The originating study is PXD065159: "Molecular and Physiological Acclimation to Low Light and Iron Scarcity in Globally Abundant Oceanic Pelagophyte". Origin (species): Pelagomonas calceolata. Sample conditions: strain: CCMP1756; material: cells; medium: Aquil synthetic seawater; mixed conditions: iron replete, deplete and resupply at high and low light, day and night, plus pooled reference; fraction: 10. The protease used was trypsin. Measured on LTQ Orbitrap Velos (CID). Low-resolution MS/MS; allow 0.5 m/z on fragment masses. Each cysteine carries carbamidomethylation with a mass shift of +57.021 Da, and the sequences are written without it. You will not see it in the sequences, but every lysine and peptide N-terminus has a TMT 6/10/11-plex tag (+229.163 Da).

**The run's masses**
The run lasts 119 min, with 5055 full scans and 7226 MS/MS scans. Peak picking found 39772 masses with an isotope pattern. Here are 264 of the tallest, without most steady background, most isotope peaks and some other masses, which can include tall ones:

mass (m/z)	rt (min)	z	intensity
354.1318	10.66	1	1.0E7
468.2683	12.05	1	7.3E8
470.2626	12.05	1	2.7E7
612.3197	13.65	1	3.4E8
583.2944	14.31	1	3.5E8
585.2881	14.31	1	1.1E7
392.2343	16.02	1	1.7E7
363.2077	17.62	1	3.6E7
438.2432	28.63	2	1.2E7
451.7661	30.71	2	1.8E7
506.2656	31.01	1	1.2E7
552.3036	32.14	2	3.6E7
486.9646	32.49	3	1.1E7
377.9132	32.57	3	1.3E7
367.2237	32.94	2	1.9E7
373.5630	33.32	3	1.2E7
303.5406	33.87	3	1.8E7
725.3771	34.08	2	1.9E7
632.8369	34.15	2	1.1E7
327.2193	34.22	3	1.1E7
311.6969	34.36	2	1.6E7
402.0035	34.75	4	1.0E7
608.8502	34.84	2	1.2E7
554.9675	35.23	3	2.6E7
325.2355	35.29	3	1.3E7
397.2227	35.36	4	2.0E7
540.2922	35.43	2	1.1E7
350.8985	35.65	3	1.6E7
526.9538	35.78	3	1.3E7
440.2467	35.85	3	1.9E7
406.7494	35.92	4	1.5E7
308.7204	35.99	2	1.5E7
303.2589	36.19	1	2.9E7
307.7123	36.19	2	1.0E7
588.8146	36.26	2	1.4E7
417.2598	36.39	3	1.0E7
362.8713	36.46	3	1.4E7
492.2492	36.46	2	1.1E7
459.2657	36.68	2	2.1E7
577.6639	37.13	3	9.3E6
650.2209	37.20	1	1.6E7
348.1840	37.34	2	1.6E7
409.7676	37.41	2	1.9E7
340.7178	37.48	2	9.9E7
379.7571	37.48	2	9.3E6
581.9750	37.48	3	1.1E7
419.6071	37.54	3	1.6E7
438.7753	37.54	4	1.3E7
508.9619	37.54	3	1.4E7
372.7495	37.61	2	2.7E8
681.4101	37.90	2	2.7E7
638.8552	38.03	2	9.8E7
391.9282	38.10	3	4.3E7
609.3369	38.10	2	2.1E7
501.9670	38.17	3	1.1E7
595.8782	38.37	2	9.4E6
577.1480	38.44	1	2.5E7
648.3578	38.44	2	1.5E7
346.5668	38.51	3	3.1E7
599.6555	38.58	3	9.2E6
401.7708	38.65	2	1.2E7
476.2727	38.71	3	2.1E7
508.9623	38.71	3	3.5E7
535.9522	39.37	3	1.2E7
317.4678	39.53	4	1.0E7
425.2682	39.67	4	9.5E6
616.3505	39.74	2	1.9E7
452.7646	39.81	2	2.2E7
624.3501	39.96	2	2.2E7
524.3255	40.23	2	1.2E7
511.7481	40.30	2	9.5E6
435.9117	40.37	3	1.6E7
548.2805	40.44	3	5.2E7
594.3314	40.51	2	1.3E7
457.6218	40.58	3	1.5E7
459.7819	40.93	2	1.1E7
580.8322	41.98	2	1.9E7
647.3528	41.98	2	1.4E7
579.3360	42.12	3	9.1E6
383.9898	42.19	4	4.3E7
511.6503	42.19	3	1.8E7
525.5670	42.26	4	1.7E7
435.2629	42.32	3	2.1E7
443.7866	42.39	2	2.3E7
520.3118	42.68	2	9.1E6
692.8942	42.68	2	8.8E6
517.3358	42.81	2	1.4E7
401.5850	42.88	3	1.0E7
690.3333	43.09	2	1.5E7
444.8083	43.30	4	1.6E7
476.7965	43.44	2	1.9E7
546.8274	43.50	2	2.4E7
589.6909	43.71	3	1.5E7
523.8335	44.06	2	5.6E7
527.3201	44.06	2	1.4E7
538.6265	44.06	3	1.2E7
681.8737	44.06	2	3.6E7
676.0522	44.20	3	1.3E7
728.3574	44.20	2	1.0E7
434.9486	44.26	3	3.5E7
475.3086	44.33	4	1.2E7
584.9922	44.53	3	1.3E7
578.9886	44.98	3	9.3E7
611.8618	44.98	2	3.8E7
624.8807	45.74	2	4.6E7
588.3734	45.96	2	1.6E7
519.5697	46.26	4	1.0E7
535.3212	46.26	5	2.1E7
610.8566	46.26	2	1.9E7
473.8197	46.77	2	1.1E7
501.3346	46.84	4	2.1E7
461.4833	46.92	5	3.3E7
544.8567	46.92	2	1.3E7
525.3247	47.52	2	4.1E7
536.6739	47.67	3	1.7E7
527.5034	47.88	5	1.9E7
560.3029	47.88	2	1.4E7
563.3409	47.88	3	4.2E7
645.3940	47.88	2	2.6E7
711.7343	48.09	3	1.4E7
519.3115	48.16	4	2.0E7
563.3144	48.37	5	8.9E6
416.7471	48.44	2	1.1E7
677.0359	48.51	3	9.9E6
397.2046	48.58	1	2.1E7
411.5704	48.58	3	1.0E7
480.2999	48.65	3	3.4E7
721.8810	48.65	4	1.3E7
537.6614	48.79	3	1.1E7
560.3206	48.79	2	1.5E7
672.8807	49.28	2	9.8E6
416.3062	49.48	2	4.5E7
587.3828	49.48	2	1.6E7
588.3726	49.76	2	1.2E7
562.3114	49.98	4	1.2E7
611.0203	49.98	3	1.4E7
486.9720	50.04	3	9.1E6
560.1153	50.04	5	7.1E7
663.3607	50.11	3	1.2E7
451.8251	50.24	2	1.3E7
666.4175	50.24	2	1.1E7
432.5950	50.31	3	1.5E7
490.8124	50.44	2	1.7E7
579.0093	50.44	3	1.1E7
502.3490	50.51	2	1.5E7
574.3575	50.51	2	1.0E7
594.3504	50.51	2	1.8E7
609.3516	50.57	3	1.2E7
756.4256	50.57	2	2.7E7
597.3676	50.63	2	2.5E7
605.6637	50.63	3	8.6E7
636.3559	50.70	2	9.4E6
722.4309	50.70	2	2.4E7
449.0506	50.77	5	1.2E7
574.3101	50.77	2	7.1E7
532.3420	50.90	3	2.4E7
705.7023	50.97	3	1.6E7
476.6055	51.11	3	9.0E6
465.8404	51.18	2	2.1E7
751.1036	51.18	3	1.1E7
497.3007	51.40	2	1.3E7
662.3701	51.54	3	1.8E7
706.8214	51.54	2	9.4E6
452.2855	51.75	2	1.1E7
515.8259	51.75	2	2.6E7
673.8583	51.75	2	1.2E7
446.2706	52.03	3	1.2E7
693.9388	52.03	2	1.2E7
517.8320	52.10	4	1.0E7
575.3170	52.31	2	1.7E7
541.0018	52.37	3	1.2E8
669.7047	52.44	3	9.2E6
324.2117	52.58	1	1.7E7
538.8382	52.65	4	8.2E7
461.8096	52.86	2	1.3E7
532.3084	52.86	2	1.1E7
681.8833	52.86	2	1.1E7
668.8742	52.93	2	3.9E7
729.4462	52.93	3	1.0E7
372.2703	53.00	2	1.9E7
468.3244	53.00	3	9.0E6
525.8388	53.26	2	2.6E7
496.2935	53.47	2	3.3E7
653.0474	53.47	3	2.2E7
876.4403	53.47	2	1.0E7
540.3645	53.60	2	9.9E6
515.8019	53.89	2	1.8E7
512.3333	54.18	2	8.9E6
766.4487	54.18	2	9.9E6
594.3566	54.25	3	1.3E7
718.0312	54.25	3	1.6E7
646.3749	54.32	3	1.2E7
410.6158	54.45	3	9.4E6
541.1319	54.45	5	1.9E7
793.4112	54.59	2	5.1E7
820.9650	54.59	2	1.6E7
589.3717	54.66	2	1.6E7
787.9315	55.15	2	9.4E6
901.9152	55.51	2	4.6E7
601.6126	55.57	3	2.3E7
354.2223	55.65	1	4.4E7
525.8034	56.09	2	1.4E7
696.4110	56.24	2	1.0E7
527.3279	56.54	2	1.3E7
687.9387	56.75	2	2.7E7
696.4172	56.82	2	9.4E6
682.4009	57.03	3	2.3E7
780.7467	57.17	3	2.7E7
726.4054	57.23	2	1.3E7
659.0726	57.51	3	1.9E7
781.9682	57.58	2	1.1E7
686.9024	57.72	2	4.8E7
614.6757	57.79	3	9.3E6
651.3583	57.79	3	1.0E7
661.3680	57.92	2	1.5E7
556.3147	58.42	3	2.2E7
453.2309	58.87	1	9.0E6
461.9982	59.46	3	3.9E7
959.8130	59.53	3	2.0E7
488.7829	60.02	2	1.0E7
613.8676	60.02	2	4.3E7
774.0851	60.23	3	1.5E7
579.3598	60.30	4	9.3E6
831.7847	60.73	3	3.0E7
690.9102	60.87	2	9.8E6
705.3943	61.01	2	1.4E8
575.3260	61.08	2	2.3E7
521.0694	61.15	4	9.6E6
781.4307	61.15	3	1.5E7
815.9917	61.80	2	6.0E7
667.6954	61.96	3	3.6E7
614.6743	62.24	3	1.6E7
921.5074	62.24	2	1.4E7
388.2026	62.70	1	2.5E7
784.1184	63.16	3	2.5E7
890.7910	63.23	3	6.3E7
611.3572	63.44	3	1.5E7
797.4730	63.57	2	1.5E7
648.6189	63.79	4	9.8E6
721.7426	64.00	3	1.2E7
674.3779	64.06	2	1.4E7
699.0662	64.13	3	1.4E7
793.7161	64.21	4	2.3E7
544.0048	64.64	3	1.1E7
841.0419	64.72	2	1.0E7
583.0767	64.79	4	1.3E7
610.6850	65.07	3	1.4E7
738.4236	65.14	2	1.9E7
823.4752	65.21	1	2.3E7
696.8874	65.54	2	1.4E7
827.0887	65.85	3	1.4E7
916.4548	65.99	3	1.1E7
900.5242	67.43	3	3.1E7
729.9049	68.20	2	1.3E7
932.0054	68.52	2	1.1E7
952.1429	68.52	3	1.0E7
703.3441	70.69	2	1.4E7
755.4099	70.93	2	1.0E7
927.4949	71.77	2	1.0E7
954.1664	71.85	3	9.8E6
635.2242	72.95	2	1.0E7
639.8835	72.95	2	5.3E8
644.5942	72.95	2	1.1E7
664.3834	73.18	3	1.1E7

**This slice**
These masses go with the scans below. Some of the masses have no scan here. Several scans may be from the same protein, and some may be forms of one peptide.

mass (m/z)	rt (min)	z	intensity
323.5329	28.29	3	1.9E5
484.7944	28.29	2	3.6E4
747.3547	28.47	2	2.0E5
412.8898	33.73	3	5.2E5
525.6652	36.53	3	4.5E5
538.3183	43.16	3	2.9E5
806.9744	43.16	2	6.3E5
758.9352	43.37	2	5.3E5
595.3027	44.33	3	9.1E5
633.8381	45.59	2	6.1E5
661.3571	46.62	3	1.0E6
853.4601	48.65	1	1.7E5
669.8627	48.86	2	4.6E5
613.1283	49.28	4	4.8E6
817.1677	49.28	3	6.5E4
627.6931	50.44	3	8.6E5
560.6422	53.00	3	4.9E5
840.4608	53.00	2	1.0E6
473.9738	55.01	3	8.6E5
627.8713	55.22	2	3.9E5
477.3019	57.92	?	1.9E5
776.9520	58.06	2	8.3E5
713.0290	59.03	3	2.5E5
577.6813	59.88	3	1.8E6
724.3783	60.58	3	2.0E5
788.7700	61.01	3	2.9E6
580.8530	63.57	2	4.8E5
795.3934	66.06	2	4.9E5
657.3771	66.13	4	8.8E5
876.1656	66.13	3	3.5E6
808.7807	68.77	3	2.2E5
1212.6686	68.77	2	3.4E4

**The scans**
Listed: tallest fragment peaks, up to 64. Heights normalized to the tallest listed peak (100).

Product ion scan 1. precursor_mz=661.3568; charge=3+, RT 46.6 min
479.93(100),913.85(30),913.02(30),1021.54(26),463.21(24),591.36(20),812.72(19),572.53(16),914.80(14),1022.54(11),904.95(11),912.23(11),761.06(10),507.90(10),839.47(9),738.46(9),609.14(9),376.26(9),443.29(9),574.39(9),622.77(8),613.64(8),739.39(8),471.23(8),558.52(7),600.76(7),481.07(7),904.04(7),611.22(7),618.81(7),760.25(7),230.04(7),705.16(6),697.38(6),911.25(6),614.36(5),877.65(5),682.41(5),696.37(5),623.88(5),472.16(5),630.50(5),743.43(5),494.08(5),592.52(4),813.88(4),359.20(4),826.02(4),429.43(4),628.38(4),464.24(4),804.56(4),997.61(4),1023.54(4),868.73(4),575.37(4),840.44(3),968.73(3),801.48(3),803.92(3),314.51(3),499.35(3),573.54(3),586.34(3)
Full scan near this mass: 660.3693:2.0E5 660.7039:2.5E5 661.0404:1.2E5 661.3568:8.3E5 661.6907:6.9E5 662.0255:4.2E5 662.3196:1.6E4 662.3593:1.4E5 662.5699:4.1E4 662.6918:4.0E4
Peptide: EIRQEEETFQSK
ID confidence: confident, 99%
From: Sugar phosphate transporter domain-containing protein (PECAL_2P19950, A0A8J2SJ07)
Annotation:
- y2, 463.21
- y3, 591.36
- y11^2+, 812.72
- b7^2+, 572.53
- b6^2+, 507.90
- y5, 839.47
- y4, 738.46
- y1, 376.26
- b5^2+, 443.29
- y3-NH3, 574.39
- b8^2+, 622.77
- y8^2+ or b8-H2O^2+, 613.64
- b9^2+, 696.37
- y3 isotope, 592.52
- b3, 628.38
- y2 isotope, 464.24
- y3-NH3 isotope, 575.37
- y5 isotope, 840.44

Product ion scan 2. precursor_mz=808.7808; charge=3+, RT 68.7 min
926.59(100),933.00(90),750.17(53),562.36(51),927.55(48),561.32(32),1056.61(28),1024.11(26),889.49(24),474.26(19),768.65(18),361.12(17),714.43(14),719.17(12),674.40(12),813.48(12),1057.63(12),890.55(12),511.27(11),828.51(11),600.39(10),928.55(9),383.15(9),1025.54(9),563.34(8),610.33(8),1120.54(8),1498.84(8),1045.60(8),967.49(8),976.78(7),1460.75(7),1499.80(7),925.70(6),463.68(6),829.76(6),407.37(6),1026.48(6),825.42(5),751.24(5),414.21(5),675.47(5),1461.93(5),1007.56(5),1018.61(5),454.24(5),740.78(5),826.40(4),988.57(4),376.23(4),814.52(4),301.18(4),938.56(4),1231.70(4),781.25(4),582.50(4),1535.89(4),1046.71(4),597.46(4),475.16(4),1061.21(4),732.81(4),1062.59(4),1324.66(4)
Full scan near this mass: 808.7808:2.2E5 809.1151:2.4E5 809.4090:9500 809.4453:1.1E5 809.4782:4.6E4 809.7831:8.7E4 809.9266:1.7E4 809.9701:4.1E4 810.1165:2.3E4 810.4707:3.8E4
Peptide: LGGEQVIPGLDAGVSQLSIGER
ID confidence: confident, 99%
From: peptidylprolyl isomerase (PECAL_6P09920, A0A8J2T2V8)
Annotation:
- b7, 926.59
- b17^2+, 933.00
- y15^2+, 750.17
- b7 isotope, 927.55
- y5, 561.32
- y8, 889.49
- y4, 474.26
- b14^2+, 768.65
- y3, 361.12
- b5, 714.43
- b13^2+, 719.17
- y6, 674.40
- b6, 813.48
- y8 isotope, 890.55
- y15, 1498.84
- y10, 1045.60
- y15 isotope, 1499.80
- y6 isotope, 675.47
- y9, 988.57
- b6 isotope, 814.52
- y12, 1231.70
- b14, 1535.89
- y10 isotope, 1046.71
- y4 isotope, 475.16
- b20^2+, 1061.21
- b9-H2O, 1062.59

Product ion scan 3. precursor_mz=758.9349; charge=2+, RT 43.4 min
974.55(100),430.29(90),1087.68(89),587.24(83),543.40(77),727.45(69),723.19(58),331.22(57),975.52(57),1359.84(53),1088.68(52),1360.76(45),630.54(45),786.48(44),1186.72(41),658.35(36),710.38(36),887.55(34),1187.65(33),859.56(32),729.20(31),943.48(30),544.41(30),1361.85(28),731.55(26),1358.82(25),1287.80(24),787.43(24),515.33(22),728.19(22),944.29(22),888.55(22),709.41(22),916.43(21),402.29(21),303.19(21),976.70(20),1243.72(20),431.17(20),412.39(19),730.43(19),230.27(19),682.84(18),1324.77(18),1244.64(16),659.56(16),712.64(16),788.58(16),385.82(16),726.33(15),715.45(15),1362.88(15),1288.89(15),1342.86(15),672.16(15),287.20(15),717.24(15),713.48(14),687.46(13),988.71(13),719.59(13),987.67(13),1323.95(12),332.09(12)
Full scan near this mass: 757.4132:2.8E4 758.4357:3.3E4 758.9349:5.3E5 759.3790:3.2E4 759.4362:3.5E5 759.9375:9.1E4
Peptide: TVISTGAGANAAVR
ID confidence: confident, 99%
From: SUF system FeS cluster assembly SufBD core domain-containing protein (PECAL_3P00140, A0A8J2WVL0)
Annotation:
- y11, 974.55
- b2, 430.29
- y12, 1087.68
- b3, 543.40
- b1, 331.22
- y11 isotope, 975.52
- y12 isotope, 1088.68
- b4, 630.54
- y9, 786.48
- y13, 1186.72
- y7, 658.35
- y10, 887.55
- y13 isotope, 1187.65
- b7, 859.56
- b3 isotope, 544.41
- b5, 731.55
- y9 isotope, 787.43
- a3, 515.33
- y10 isotope, 888.55
- b8, 916.43
- a2, 402.29
- a1, 303.19
- b12, 1243.72
- b2 isotope, 431.17
- b2-H2O, 412.39
- b13-H2O, 1324.77
- b12 isotope, 1244.64
- b13, 1342.86
- b9, 987.67

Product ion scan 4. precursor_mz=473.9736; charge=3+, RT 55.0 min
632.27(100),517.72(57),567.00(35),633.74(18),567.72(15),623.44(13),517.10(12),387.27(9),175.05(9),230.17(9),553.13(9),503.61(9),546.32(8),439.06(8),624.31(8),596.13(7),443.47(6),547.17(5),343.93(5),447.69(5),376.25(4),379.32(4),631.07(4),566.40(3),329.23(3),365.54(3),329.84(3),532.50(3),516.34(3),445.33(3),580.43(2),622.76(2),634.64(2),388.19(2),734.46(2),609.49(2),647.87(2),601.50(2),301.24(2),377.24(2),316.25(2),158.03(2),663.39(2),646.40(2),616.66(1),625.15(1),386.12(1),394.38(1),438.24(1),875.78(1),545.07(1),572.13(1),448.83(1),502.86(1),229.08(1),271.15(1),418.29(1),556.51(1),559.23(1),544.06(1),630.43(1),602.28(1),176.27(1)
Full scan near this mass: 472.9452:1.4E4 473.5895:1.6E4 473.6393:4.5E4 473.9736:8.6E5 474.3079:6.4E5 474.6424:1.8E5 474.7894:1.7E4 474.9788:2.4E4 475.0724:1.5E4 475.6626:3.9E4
Peptide: VKAFEVLR
ID confidence: confident, 98%
From: Probable threonine--tRNA ligase, cytoplasmic (PCAL00307_LOCUS15775, A0A7S4EAD1)
Annotation:
- b5^2+, 517.72
- b6^2+, 567.00
- b7^2+, 623.44
- y3, 387.27
- y1, 175.05
- y7^2+, 546.32
- b2^2+, 343.93
- b3^2+, 379.32
- b1, 329.23
- y4, 516.34
- y3 isotope, 388.19

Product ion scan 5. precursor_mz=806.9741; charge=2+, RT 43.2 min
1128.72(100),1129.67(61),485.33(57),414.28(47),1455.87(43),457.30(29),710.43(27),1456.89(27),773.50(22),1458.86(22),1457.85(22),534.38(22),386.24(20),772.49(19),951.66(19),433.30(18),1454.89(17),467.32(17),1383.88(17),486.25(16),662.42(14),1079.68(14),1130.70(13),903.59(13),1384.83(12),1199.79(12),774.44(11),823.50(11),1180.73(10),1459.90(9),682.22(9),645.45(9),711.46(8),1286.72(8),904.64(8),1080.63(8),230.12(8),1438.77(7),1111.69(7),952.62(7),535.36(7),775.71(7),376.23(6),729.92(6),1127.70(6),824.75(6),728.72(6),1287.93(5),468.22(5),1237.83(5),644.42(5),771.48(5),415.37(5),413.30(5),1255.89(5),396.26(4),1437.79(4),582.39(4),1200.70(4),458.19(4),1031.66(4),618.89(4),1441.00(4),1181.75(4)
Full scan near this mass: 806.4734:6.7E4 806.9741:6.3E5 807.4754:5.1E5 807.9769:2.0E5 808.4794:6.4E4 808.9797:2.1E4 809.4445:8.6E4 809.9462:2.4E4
Peptide: PSAPQIQQTGK
ID confidence: confident, 99%
From: Probable threonine--tRNA ligase, cytoplasmic (PCAL00307_LOCUS15775, A0A7S4EAD1)
Annotation:
- y8, 1128.72
- y8 isotope, 1129.67
- b3, 485.33
- b2, 414.28
- a3, 457.30
- b5, 710.43
- y5-NH3, 773.50
- y3, 534.38
- a2, 386.24
- y5-H2O, 772.49
- b7, 951.66
- y2, 433.30
- b3-H2O, 467.32
- b3 isotope, 486.25
- y4, 662.42
- b8, 1079.68
- y6, 903.59
- y9, 1199.79
- y5-NH3 isotope, 774.44
- b6, 823.50
- b9, 1180.73
- y4-NH3, 645.45
- b5 isotope, 711.46
- y10, 1286.72
- y6 isotope, 904.64
- b8 isotope, 1080.63
- y8-NH3, 1111.69
- b7 isotope, 952.62
- y3 isotope, 535.36
- y1, 376.23
- b3-H2O isotope, 468.22
- b10, 1237.83
- y4-H2O, 644.42
- b2-H2O, 396.26
- b4, 582.39
- y9 isotope, 1200.70
- y7, 1031.66

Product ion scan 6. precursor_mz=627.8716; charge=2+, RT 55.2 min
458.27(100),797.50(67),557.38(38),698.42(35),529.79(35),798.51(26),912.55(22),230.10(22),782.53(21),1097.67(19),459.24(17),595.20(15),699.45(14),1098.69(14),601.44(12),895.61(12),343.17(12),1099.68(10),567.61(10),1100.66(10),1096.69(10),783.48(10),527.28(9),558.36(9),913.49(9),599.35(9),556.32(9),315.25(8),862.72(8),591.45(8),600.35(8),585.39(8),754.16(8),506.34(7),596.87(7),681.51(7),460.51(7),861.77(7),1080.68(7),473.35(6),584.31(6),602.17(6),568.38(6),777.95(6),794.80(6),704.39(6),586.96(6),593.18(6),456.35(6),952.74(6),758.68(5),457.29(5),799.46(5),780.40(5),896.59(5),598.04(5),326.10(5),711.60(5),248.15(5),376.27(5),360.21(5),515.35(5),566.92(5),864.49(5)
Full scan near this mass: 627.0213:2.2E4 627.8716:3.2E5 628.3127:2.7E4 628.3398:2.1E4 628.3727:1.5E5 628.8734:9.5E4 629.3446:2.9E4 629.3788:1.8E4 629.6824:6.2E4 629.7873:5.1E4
Peptide: IDVPQLGQR
ID confidence: confident, 99%
From: SUF system FeS cluster assembly SufBD core domain-containing protein (PECAL_3P00140, A0A8J2WVL0)
Annotation:
- b2, 458.27
- y7, 797.50
- b3, 557.38
- y6, 698.42
- y7 isotope, 798.51
- y8, 912.55
- b5, 782.53
- b2 isotope, 459.24
- y6 isotope, 699.45
- y5, 601.44
- b6, 895.61
- y3-NH3 or b1, 343.17
- b5 isotope, 783.48
- b3 isotope, 558.36
- y8 isotope, 913.49
- a1, 315.25
- b8, 1080.68
- y4, 473.35
- y5-NH3, 584.31
- y4-NH3, 456.35
- b7, 952.74
- y7-NH3, 780.40
- b6 isotope, 896.59
- y3, 360.21

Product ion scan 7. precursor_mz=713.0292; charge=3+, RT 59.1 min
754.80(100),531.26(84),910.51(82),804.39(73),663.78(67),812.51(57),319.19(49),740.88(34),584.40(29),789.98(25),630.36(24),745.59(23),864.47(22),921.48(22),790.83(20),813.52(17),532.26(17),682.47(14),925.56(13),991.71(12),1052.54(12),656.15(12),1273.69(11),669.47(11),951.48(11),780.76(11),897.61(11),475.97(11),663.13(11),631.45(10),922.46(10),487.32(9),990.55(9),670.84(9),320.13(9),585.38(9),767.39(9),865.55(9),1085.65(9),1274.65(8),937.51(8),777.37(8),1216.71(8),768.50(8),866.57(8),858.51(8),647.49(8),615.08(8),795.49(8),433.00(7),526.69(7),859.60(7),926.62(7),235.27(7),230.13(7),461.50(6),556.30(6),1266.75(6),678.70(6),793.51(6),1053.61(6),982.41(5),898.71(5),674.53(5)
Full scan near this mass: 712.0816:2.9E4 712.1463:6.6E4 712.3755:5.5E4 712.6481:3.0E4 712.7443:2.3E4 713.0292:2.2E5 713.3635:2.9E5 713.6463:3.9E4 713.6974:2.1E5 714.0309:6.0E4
Peptide: SGPIIDLCMGPHVPDSGR
ID confidence: confident, 99%
From: Probable threonine--tRNA ligase, cytoplasmic (PCAL00307_LOCUS15775, A0A7S4EAD1)
Annotation:
- b12^2+, 754.80
- y5, 531.26
- b13^2+, 804.39
- y12^2+, 663.78
- b6, 812.51
- y3, 319.19
- b4, 584.40
- y6, 630.36
- b12-H2O^2+, 745.59
- y8, 864.47
- y9, 921.48
- b6 isotope, 813.52
- y5 isotope, 532.26
- b7, 925.56
- y10, 1052.54
- b10, 1273.69
- a5, 669.47
- a7, 897.61
- y6 isotope, 631.45
- y9 isotope, 922.46
- b4 isotope, 585.38
- y7, 767.39
- y8 isotope, 865.55
- b8, 1085.65
- b10 isotope, 1274.65
- y14^2+, 777.37
- b9, 1216.71
- y8^2+, 433.00
- y10^2+, 526.69
- b7 isotope, 926.62
- y9^2+, 461.50
- y10 isotope, 1053.61

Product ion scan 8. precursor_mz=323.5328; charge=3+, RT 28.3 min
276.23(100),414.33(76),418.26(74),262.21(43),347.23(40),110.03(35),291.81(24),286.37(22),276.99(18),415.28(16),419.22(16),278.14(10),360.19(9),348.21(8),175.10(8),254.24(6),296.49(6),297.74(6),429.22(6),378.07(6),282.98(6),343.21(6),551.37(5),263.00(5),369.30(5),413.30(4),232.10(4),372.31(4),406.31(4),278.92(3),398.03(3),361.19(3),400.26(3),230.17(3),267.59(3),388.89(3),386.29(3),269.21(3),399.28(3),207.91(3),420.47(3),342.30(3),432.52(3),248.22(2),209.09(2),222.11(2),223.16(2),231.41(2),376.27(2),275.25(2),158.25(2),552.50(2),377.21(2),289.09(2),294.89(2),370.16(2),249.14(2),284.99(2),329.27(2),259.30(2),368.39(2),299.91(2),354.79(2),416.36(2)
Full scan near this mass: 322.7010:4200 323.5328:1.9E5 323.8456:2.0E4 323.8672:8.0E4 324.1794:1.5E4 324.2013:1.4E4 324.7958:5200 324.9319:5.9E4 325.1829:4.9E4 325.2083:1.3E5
Peptide: LAHAATR
ID confidence: confident, 99%
From: Cdc23 domain-containing protein (PECAL_2P03500, A0A8J2SGM3)
Annotation:
- y2, 276.23
- b2, 414.33
- y4, 418.26
- y3, 347.23
- imm H, 110.03
- b2 isotope, 415.28
- y4 isotope, 419.22
- y1, 175.10
- b1, 343.21
- b3, 551.37
- a2, 386.29
- b3 isotope, 552.50

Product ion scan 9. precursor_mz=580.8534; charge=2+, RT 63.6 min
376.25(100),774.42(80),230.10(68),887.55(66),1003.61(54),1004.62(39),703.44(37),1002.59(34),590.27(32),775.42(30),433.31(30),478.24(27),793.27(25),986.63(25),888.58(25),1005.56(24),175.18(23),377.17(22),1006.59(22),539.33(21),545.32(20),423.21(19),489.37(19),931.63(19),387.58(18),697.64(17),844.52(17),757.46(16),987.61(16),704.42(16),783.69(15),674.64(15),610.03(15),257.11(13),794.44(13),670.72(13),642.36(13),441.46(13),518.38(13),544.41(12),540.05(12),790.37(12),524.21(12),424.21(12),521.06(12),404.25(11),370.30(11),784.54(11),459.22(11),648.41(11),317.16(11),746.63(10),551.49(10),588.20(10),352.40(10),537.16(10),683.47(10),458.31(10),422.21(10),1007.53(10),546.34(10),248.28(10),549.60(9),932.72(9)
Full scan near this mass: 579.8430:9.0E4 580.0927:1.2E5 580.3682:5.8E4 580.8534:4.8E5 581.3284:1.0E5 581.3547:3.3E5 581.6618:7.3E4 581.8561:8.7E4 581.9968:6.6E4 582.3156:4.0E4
Peptide: SSWIALVR
ID confidence: confident, 99%
From: Uncharacterized protein (PCAL00307_LOCUS7064, A0A7S3ZRJ0)
Annotation:
- a2, 376.25
- b5, 774.42
- y4^2+, 230.10
- b6, 887.55
- b4, 703.44
- b3, 590.27
- b5 isotope, 775.42
- b7, 986.63
- b6 isotope, 888.58
- y1, 175.18
- y7, 844.52
- y6, 757.46
- b7 isotope, 987.61
- b4 isotope, 704.42
- b2, 404.25
- y3-NH3, 370.30
- b1, 317.16
- y4, 458.31

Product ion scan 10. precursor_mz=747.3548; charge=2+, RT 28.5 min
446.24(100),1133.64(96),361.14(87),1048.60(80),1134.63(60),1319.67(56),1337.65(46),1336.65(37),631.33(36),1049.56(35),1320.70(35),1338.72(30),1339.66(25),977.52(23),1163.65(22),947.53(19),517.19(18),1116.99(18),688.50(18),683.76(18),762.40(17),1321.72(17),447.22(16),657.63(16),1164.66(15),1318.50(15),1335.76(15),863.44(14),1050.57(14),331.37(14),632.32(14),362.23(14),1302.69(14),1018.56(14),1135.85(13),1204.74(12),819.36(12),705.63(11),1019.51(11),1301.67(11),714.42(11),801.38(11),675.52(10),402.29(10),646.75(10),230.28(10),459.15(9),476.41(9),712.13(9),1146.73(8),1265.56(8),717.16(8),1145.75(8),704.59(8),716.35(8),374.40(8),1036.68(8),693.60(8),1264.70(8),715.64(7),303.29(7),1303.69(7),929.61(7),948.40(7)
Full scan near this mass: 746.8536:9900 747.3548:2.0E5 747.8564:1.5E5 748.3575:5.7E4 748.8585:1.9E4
Peptide: TDANTSQADADR
ID confidence: confident, 99%
From: Uncharacterized protein (PECAL_4P26500, A0A8J2SQN0)
Annotation:
- b2, 446.24
- b9, 1133.64
- y3, 361.14
- y10, 1048.60
- b9 isotope, 1134.63
- b11, 1319.67
- b4, 631.33
- y10 isotope, 1049.56
- b11 isotope, 1320.70
- y9, 977.52
- y11, 1163.65
- b7, 947.53
- b3, 517.19
- y7, 762.40
- b2 isotope, 447.22
- y11 isotope, 1164.66
- y8, 863.44
- b1, 331.37
- b4 isotope, 632.32
- y3 isotope, 362.23
- b11-NH3, 1302.69
- b8, 1018.56
- b10, 1204.74
- b6, 819.36
- b11-H2O, 1301.67
- b5-H2O, 714.42
- b6-H2O, 801.38
- y6, 675.52
- y4-NH3, 459.15
- y4, 476.41
- a5, 704.59
- a1, 303.29
- b11-NH3 isotope, 1303.69
- b7-H2O, 929.61
- b7 isotope, 948.40

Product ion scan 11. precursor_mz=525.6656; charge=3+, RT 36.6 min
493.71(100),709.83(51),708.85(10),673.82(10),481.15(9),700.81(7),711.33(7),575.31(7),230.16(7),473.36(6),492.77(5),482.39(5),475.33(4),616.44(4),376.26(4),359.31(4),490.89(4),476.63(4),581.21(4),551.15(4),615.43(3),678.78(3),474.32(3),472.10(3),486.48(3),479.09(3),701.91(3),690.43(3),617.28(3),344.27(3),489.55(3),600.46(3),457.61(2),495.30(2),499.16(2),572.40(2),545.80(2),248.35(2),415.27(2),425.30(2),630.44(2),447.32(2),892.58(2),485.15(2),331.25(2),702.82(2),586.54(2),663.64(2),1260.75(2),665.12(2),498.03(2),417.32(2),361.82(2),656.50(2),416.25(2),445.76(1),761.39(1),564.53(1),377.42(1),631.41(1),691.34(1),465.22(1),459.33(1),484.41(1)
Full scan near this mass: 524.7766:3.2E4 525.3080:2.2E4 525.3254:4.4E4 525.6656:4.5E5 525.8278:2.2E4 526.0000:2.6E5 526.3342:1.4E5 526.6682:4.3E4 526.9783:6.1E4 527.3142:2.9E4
Peptide: NAAEQKVK
ID confidence: probable, 90%
From: RRM domain-containing protein (PECAL_6P02680, A0A8J2SWG8)
Annotation:
- y4^2+, 481.15
- y2, 475.33
- y7^2+, 616.44
- y1, 376.26
- y1-NH3, 359.31
- y6^2+, 581.21
- b6^2+, 551.15
- b4, 615.43
- b3, 486.48
- b1, 344.27
- b7^2+, 600.46
- b2, 415.27

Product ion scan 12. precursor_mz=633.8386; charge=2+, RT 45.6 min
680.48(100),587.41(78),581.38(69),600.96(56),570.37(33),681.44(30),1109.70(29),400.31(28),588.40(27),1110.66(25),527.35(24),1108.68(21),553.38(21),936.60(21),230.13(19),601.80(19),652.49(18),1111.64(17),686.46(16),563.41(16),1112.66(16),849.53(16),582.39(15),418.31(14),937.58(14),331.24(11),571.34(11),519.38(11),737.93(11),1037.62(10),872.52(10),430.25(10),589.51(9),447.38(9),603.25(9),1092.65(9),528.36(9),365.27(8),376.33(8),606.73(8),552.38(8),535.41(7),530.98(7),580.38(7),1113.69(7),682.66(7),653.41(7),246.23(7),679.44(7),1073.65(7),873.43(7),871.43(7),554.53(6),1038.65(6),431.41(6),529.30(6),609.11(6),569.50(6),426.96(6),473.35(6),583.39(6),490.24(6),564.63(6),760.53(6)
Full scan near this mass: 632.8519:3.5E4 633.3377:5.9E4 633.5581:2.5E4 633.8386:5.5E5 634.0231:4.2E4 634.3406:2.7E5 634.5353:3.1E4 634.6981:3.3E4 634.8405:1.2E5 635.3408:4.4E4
Peptide: TSYVPPSMR
ID confidence: confident, 99%
From: RRM domain-containing protein (PECAL_6P02680, A0A8J2SWG8)
Annotation:
- b4, 680.48
- y5, 587.41
- b3, 581.38
- y5-NH3, 570.37
- b4 isotope, 681.44
- b2-H2O, 400.31
- y5 isotope, 588.40
- a3, 553.38
- y8, 936.60
- a4, 652.49
- y6, 686.46
- b3-H2O, 563.41
- y7, 849.53
- b3 isotope, 582.39
- b2, 418.31
- y8 isotope, 937.58
- b1, 331.24
- y5-NH3 isotope, 571.34
- b8, 1092.65
- y3-NH3, 376.33
- y5-H2O, 569.50
- y4-NH3, 473.35
- y4, 490.24
- b5-NH3, 760.53

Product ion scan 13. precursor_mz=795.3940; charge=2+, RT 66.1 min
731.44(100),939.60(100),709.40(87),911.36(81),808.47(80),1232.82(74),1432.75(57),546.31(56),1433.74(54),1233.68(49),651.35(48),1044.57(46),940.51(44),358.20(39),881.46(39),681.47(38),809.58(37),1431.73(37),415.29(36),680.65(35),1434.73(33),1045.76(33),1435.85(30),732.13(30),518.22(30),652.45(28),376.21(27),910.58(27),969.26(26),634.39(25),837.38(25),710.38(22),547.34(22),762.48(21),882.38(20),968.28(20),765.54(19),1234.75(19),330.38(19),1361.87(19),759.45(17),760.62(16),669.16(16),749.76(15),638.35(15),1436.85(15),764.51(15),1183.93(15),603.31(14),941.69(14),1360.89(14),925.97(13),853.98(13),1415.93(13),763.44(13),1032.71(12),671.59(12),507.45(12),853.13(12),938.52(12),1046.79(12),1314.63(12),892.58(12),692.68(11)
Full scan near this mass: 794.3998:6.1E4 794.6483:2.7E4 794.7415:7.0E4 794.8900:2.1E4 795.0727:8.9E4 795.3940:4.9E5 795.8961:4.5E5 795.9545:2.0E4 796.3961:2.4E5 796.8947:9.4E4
Peptide: QGMYVMPFMTR
ID confidence: confident, 99%
From: Photosystem II CP47 reaction center protein (PCAL00307_LOCUS18844, A0A7S4ECA0)
Annotation:
- b6, 939.60
- b4, 709.40
- b5, 808.47
- b3, 546.31
- y5, 651.35
- y8, 1044.57
- b6 isotope, 940.51
- b1, 358.20
- y7, 881.46
- b5 isotope, 809.58
- b2, 415.29
- y8 isotope, 1045.76
- a3, 518.22
- y5-NH3, 634.39
- b4 isotope, 710.38
- b3 isotope, 547.34
- y7 isotope, 882.38
- a1, 330.38
- b9, 1314.63

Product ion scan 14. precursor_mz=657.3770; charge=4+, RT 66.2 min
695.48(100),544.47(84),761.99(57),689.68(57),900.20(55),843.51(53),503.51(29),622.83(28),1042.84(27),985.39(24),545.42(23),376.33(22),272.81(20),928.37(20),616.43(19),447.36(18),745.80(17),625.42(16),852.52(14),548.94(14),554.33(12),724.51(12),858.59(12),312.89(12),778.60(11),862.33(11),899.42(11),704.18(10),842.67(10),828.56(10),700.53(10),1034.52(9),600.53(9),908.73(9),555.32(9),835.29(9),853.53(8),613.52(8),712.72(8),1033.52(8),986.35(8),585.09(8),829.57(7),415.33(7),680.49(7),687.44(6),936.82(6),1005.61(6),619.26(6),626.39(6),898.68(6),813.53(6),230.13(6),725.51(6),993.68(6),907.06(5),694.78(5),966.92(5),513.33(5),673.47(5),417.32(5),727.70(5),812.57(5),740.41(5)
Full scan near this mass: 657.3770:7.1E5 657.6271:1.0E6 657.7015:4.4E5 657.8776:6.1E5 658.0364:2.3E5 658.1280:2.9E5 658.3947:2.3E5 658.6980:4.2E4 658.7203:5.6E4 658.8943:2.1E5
Peptide: IPDKLAFYDYIGNNPAK
ID confidence: confident, 99%
From: Photosystem II CP47 reaction center protein (PCAL00307_LOCUS18844, A0A7S4ECA0)
Annotation:
- y3, 544.47
- b7^2+, 622.83
- b13^2+, 985.39
- y3 isotope, 545.42
- y1, 376.33
- y3^2+, 272.81
- b12^2+, 928.37
- y2, 447.36
- b6^2+, 548.94
- b11^2+, 899.42
- b8^2+, 704.18
- y6^2+, 415.33
- y6-NH3, 812.57

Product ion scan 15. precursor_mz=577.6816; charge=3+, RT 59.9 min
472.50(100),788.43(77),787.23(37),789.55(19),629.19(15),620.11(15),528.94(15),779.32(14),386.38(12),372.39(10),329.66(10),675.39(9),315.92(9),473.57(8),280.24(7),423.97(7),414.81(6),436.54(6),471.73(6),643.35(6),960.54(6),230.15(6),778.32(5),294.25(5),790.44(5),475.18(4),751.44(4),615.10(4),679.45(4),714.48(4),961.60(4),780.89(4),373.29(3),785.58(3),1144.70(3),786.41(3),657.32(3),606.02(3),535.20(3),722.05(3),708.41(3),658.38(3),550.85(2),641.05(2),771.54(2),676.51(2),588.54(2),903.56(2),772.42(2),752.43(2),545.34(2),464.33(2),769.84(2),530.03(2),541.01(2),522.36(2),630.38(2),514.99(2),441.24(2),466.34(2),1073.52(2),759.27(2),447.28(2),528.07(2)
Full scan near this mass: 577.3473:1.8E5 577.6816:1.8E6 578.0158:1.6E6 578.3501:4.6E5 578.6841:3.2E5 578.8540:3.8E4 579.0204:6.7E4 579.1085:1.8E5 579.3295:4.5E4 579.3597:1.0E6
Peptide: KALGDISLWNR
ID confidence: confident, 99%
From: Probable threonine--tRNA ligase, cytoplasmic (PCAL00307_LOCUS15775, A0A7S4EAD1)
Annotation:
- b5^2+, 472.50
- y6, 788.43
- y6 isotope, 789.55
- b8^2+, 629.19
- b8-H2O^2+, 620.11
- b6^2+, 528.94
- b10^2+, 779.32
- b3^2+ or y6-NH3^2+, 386.38
- y5, 675.39
- y8, 960.54
- y3, 475.18
- y8 isotope, 961.60
- y10, 1144.70
- b9^2+, 722.05
- b3, 771.54
- y5 isotope, 676.51
- y4, 588.54
- y7, 903.56
- y9, 1073.52

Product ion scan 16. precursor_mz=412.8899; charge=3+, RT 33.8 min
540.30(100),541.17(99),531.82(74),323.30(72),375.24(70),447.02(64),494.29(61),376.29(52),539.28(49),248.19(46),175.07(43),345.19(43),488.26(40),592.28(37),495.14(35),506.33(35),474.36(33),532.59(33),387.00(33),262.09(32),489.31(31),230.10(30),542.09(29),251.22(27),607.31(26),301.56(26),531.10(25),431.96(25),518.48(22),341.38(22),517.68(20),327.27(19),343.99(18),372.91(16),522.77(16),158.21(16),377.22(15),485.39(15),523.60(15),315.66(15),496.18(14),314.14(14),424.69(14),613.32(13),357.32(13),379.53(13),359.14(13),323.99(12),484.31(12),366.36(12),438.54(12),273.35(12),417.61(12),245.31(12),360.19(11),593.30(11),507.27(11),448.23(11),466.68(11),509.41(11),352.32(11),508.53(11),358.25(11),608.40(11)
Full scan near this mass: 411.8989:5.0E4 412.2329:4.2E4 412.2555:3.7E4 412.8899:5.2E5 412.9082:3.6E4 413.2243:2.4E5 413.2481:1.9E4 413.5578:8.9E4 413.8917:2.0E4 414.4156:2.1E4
Peptide: DRETMISR
ID confidence: confident, 99%
From: RRM domain-containing protein (PECAL_6P02680, A0A8J2SWG8)
Annotation:
- b7^2+, 531.82
- y3, 375.24
- y7^2+, 447.02
- y1, 175.07
- b1, 345.19
- b6^2+, 488.26
- y4, 506.33
- y2, 262.09
- b2^2+, 251.22
- y5, 607.31
- b5^2+, 431.96
- b3^2+, 315.66
- b3-NH3, 613.32
- b2-NH3, 484.31
- b4^2+, 366.36
- y4 isotope, 507.27
- y5 isotope, 608.40

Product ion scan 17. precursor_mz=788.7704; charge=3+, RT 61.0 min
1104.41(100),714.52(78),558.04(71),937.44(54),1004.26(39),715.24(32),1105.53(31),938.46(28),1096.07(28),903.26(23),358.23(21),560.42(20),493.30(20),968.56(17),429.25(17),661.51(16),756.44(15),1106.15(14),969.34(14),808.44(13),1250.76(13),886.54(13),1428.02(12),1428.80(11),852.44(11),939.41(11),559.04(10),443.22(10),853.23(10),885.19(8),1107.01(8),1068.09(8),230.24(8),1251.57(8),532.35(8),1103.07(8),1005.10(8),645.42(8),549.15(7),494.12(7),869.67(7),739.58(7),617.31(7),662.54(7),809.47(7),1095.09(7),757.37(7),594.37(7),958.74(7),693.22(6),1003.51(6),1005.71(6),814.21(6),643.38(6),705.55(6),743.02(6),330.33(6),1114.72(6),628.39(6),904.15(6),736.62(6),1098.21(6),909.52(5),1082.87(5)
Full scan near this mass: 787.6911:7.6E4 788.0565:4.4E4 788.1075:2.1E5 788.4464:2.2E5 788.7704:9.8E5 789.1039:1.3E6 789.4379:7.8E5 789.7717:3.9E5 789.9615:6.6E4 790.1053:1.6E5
Peptide: QAMTFEPTDEVLQIKR
ID confidence: confident, 99%
From: Ubiquitin-like domain-containing protein (PCAL00307_LOCUS1851, A0A7S3ZL74)
Annotation:
- y10^2+, 714.52
- y7^2+, 558.04
- b6, 937.44
- y15^2+, 1004.26
- b6 isotope, 938.46
- b15^2+, 1096.07
- y13^2+, 903.26
- b1, 358.23
- b3, 560.42
- y6^2+, 493.30
- y14^2+, 968.56
- b2, 429.25
- b4, 661.51
- y4-NH3, 756.44
- b5, 808.44
- b9, 1250.76
- y5, 886.54
- y10, 1428.02
- y12^2+, 852.44
- b9 isotope, 1251.57
- y2, 532.35
- y3, 645.42
- y5-NH3, 869.67
- b4 isotope, 662.54
- b5 isotope, 809.47
- y4-NH3 isotope, 757.37
- b4-H2O, 643.38
- y10-H2O^2+, 705.55
- a1, 330.33
- y7, 1114.72
- y3-NH3, 628.39
- a6, 909.52

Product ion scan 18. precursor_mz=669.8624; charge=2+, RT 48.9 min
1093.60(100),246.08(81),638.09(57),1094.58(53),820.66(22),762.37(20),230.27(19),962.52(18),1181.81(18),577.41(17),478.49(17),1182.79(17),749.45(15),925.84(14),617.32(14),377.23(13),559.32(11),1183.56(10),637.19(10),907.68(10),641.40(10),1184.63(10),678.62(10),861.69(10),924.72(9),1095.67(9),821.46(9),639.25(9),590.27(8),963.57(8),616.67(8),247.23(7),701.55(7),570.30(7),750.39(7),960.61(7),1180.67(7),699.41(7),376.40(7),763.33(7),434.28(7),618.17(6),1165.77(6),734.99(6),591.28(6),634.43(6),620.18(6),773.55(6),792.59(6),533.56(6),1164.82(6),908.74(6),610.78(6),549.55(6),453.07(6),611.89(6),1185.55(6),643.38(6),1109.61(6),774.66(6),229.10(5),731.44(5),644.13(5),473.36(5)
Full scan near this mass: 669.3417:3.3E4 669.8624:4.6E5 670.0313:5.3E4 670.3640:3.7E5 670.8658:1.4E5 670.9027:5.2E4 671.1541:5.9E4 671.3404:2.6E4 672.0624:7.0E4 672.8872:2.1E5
Peptide: FTVTAASADAR
ID confidence: confident, 99%
From: PKD/REJ-like domain-containing protein (PECAL_3P26910, A0A8J2SLJ6)
Annotation:
- b9, 1093.60
- y2, 246.08
- b9 isotope, 1094.58
- b6, 820.66
- y8, 762.37
- y10, 962.52
- b3, 577.41
- b2, 478.49
- b5, 749.45
- b1, 377.23
- b3-H2O, 559.32
- b7, 907.68
- b4, 678.62
- y9, 861.69
- y6, 590.27
- y10 isotope, 963.57
- b5 isotope, 750.39
- b8-H2O, 960.61
- y8 isotope, 763.33
- a6, 792.59
- b10, 1164.82
- b7 isotope, 908.74
- a3, 549.55
- y7-H2O, 643.38
- y2-NH3, 229.10
- b5-H2O, 731.44

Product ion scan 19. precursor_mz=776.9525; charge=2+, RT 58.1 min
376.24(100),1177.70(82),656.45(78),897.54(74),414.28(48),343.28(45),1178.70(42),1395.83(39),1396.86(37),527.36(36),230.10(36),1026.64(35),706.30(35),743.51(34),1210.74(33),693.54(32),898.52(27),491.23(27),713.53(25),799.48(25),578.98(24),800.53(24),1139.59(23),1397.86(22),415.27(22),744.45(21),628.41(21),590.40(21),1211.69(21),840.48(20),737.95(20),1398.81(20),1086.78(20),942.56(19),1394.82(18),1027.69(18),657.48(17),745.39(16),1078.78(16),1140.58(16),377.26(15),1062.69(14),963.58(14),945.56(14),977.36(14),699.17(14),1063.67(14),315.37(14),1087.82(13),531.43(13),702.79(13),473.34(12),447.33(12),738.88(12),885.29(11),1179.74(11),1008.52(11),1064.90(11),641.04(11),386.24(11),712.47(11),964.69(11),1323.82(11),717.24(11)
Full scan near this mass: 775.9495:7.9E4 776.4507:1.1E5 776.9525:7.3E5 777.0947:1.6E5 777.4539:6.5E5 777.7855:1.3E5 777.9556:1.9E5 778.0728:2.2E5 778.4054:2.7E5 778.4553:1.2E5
Peptide: LALEGSYVDK
ID confidence: confident, 99%
From: Small ribosomal subunit protein uS17 N-terminal domain-containing protein (PCAL00307_LOCUS7682, A0A6S8T3U0)
Annotation:
- y1, 376.24
- b9, 1177.70
- b4, 656.45
- y6, 897.54
- b2, 414.28
- b1, 343.28
- b9 isotope, 1178.70
- b3, 527.36
- y7, 1026.64
- y9, 1210.74
- y6 isotope, 898.52
- y2, 491.23
- b5, 713.53
- y8, 1139.59
- a4, 628.41
- y3, 590.40
- y9 isotope, 1211.69
- y5, 840.48
- y7 isotope, 1027.69
- b4 isotope, 657.48
- y8 isotope, 1140.58
- y1 isotope, 377.26
- b8, 1062.69
- b7, 963.58
- b7-H2O, 945.56
- a1, 315.37
- y2-H2O, 473.34
- y7-H2O, 1008.52
- a2, 386.24
- b7 isotope, 964.69

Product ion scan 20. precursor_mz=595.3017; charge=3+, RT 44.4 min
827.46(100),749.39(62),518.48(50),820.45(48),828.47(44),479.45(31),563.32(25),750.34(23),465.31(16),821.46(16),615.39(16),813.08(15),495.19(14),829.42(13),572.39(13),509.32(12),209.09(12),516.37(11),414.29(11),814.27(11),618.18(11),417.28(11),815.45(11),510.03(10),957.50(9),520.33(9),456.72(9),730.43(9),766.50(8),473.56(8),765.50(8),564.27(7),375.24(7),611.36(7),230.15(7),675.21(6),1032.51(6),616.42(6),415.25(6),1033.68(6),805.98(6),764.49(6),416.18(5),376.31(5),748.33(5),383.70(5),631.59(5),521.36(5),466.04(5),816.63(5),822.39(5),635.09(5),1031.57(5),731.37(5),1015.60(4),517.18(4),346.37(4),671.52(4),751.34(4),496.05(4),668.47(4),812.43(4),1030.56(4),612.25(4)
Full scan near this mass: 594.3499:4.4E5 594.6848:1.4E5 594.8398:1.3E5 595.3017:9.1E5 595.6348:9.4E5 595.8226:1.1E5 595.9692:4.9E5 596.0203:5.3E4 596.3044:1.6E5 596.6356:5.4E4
Peptide: AFDADAHPDVVAGNR
ID confidence: confident, 99%
From: Uncharacterized protein (PCAL00307_LOCUS7064, A0A7S3ZRJ0)
Annotation:
- y8, 827.46
- b5, 749.39
- y10^2+, 518.48
- b6, 820.45
- y8 isotope, 828.47
- b7^2+, 479.45
- b3, 563.32
- b5 isotope, 750.34
- b6 isotope, 821.46
- y6, 615.39
- y10-H2O^2+, 509.32
- y4^2+, 209.09
- y5, 516.37
- y8^2+, 414.29
- y4, 417.28
- b7, 957.50
- y7, 730.43
- b3 isotope, 564.27
- y12^2+, 611.36
- b13^2+, 748.33
- b10^2+, 635.09
- y5 isotope, 517.18

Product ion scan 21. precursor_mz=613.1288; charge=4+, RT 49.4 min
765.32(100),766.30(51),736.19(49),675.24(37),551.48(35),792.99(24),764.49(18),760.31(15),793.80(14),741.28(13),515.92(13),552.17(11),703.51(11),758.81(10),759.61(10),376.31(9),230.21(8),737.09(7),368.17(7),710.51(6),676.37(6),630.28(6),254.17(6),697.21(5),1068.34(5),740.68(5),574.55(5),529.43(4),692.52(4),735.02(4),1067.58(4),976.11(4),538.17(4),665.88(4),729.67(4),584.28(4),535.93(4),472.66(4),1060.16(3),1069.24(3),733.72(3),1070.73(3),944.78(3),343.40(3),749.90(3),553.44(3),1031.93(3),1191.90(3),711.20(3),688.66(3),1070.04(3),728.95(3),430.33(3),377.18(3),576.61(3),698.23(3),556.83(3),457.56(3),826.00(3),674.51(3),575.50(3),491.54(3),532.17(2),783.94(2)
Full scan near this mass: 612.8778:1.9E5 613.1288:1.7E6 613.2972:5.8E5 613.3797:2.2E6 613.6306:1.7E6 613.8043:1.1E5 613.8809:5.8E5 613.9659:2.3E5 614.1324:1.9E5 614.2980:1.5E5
Peptide: LNGQSFKDAPTVKK
ID confidence: confident, 98%
From: Photosystem II CP47 reaction center protein (PCAL00307_LOCUS18844, A0A7S4ECA0)
Annotation:
- b8^2+, 675.24
- y6^2+, 551.48
- y5^2+, 515.92
- y13^3+, 703.51
- b10^2+, 758.81
- y1, 376.31
- b9^2+, 710.51
- y2, 733.72
- b1, 343.40
- y1 isotope, 377.18

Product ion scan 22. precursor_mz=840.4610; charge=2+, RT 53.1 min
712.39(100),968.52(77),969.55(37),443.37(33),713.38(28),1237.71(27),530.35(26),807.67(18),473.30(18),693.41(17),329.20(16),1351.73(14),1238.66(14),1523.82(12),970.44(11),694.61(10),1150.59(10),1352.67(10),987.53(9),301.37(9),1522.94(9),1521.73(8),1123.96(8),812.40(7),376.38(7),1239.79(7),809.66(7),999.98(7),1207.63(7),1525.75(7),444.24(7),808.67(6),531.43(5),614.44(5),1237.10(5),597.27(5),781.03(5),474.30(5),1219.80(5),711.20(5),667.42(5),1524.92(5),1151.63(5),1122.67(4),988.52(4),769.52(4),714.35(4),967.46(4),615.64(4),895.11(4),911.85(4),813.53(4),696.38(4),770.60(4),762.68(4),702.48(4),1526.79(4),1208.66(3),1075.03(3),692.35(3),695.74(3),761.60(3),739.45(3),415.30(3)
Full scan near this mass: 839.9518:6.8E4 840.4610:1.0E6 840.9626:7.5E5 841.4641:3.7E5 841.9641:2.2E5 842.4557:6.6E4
Peptide: VNPGDGAFYGPK
ID confidence: confident, 99%
From: Probable threonine--tRNA ligase, cytoplasmic (PCAL00307_LOCUS15775, A0A7S4EAD1)
Annotation:
- b5, 712.39
- y7, 968.52
- y7 isotope, 969.55
- b2, 443.37
- b5 isotope, 713.38
- y10, 1237.71
- y3, 530.35
- y2, 473.30
- y4, 693.41
- b1, 329.20
- y11, 1351.73
- y10 isotope, 1238.66
- b9, 1150.59
- y11 isotope, 1352.67
- b8, 987.53
- a1, 301.37
- y1, 376.38
- b10, 1207.63
- b2 isotope, 444.24
- y3 isotope, 531.43
- b4, 597.27
- y2 isotope, 474.30
- b9 isotope, 1151.63
- b8 isotope, 988.52
- b6, 769.52
- b10 isotope, 1208.66
- a2, 415.30

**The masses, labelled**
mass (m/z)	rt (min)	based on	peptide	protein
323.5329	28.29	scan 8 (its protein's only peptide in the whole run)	LAHAATR	Cdc23 domain-containing protein (A0A8J2SGM3) (rests on one peptide)
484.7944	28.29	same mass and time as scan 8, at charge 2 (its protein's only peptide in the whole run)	LAHAATR	Cdc23 domain-containing protein (A0A8J2SGM3) (rests on one peptide)
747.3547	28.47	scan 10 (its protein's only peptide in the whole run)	TDANTSQADADR	Uncharacterized protein (A0A8J2SQN0) (rests on one peptide)
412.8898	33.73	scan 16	DRETMISR	RRM domain-containing protein (A0A8J2SWG8)
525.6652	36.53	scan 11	NAAEQKVK	RRM domain-containing protein (A0A8J2SWG8)
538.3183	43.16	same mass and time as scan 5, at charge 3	PSAPQIQQTGK	Probable threonine--tRNA ligase, cytoplasmic (A0A7S4EAD1)
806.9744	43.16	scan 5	PSAPQIQQTGK	Probable threonine--tRNA ligase, cytoplasmic (A0A7S4EAD1)
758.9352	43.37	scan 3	TVISTGAGANAAVR	SUF system FeS cluster assembly SufBD core domain-containing protein (A0A8J2WVL0)
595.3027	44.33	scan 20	AFDADAHPDVVAGNR	Uncharacterized protein (A0A7S3ZRJ0)
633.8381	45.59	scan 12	TSYVPPSMR	RRM domain-containing protein (A0A8J2SWG8)
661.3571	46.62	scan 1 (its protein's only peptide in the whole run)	EIRQEEETFQSK	Sugar phosphate transporter domain-containing protein (A0A8J2SJ07) (rests on one peptide)
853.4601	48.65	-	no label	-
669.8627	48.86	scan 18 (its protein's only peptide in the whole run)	FTVTAASADAR	PKD/REJ-like domain-containing protein (A0A8J2SLJ6) (rests on one peptide)
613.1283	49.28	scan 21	LNGQSFKDAPTVKK	Photosystem II CP47 reaction center protein (A0A7S4ECA0)
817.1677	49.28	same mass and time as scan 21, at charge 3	LNGQSFKDAPTVKK	Photosystem II CP47 reaction center protein (A0A7S4ECA0)
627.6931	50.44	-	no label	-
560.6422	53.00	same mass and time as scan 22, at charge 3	VNPGDGAFYGPK	Probable threonine--tRNA ligase, cytoplasmic (A0A7S4EAD1)
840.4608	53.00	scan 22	VNPGDGAFYGPK	Probable threonine--tRNA ligase, cytoplasmic (A0A7S4EAD1)
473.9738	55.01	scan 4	VKAFEVLR	Probable threonine--tRNA ligase, cytoplasmic (A0A7S4EAD1)
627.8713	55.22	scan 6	IDVPQLGQR	SUF system FeS cluster assembly SufBD core domain-containing protein (A0A8J2WVL0)
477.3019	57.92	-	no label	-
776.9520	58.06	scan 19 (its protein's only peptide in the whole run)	LALEGSYVDK	Small ribosomal subunit protein uS17 N-terminal domain-containing protein (A0A6S8T3U0) (rests on one peptide)
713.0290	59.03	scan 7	SGPIIDLCMGPHVPDSGR	Probable threonine--tRNA ligase, cytoplasmic (A0A7S4EAD1)
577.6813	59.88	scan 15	KALGDISLWNR	Probable threonine--tRNA ligase, cytoplasmic (A0A7S4EAD1)
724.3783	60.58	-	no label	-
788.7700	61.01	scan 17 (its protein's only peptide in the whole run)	QAMTFEPTDEVLQIKR	Ubiquitin-like domain-containing protein (A0A7S3ZL74) (rests on one peptide)
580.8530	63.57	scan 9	SSWIALVR	Uncharacterized protein (A0A7S3ZRJ0)
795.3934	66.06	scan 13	QGMYVMPFMTR	Photosystem II CP47 reaction center protein (A0A7S4ECA0)
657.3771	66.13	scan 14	IPDKLAFYDYIGNNPAK	Photosystem II CP47 reaction center protein (A0A7S4ECA0)
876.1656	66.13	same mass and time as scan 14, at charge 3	IPDKLAFYDYIGNNPAK	Photosystem II CP47 reaction center protein (A0A7S4ECA0)
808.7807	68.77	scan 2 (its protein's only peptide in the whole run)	LGGEQVIPGLDAGVSQLSIGER	peptidylprolyl isomerase (A0A8J2T2V8) (rests on one peptide)
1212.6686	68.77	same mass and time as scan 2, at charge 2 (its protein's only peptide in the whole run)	LGGEQVIPGLDAGVSQLSIGER	peptidylprolyl isomerase (A0A8J2T2V8) (rests on one peptide)

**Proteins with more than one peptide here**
- Scans 3 and 6: 2 peptides of SUF system FeS cluster assembly SufBD core domain-containing protein (PECAL_3P00140, A0A8J2WVL0). These scans cover residues 292-305 and 438-446 of its 567 residues.
- Scans 4, 5, 7, 15 and 22: 5 peptides of Probable threonine--tRNA ligase, cytoplasmic (PCAL00307_LOCUS15775, A0A7S4EAD1). These scans cover residues 2-12, 285-310, 535-545 and 565-576 of its 770 residues.
- Scans 9 and 20: 2 peptides of Uncharacterized protein (PCAL00307_LOCUS7064, A0A7S3ZRJ0). These scans cover residues 62-76 and 124-131 of its 141 residues.
- Scans 11, 12 and 16: 3 peptides of RRM domain-containing protein (PECAL_6P02680, A0A8J2SWG8). These scans cover residues 35-42, 155-163 and 224-231 of its 313 residues.
- Scans 13, 14 and 21: 3 peptides of Photosystem II CP47 reaction center protein (PCAL00307_LOCUS18844, A0A7S4ECA0). These scans cover residues 58-68, 305-321 and 406-419 of its 510 residues.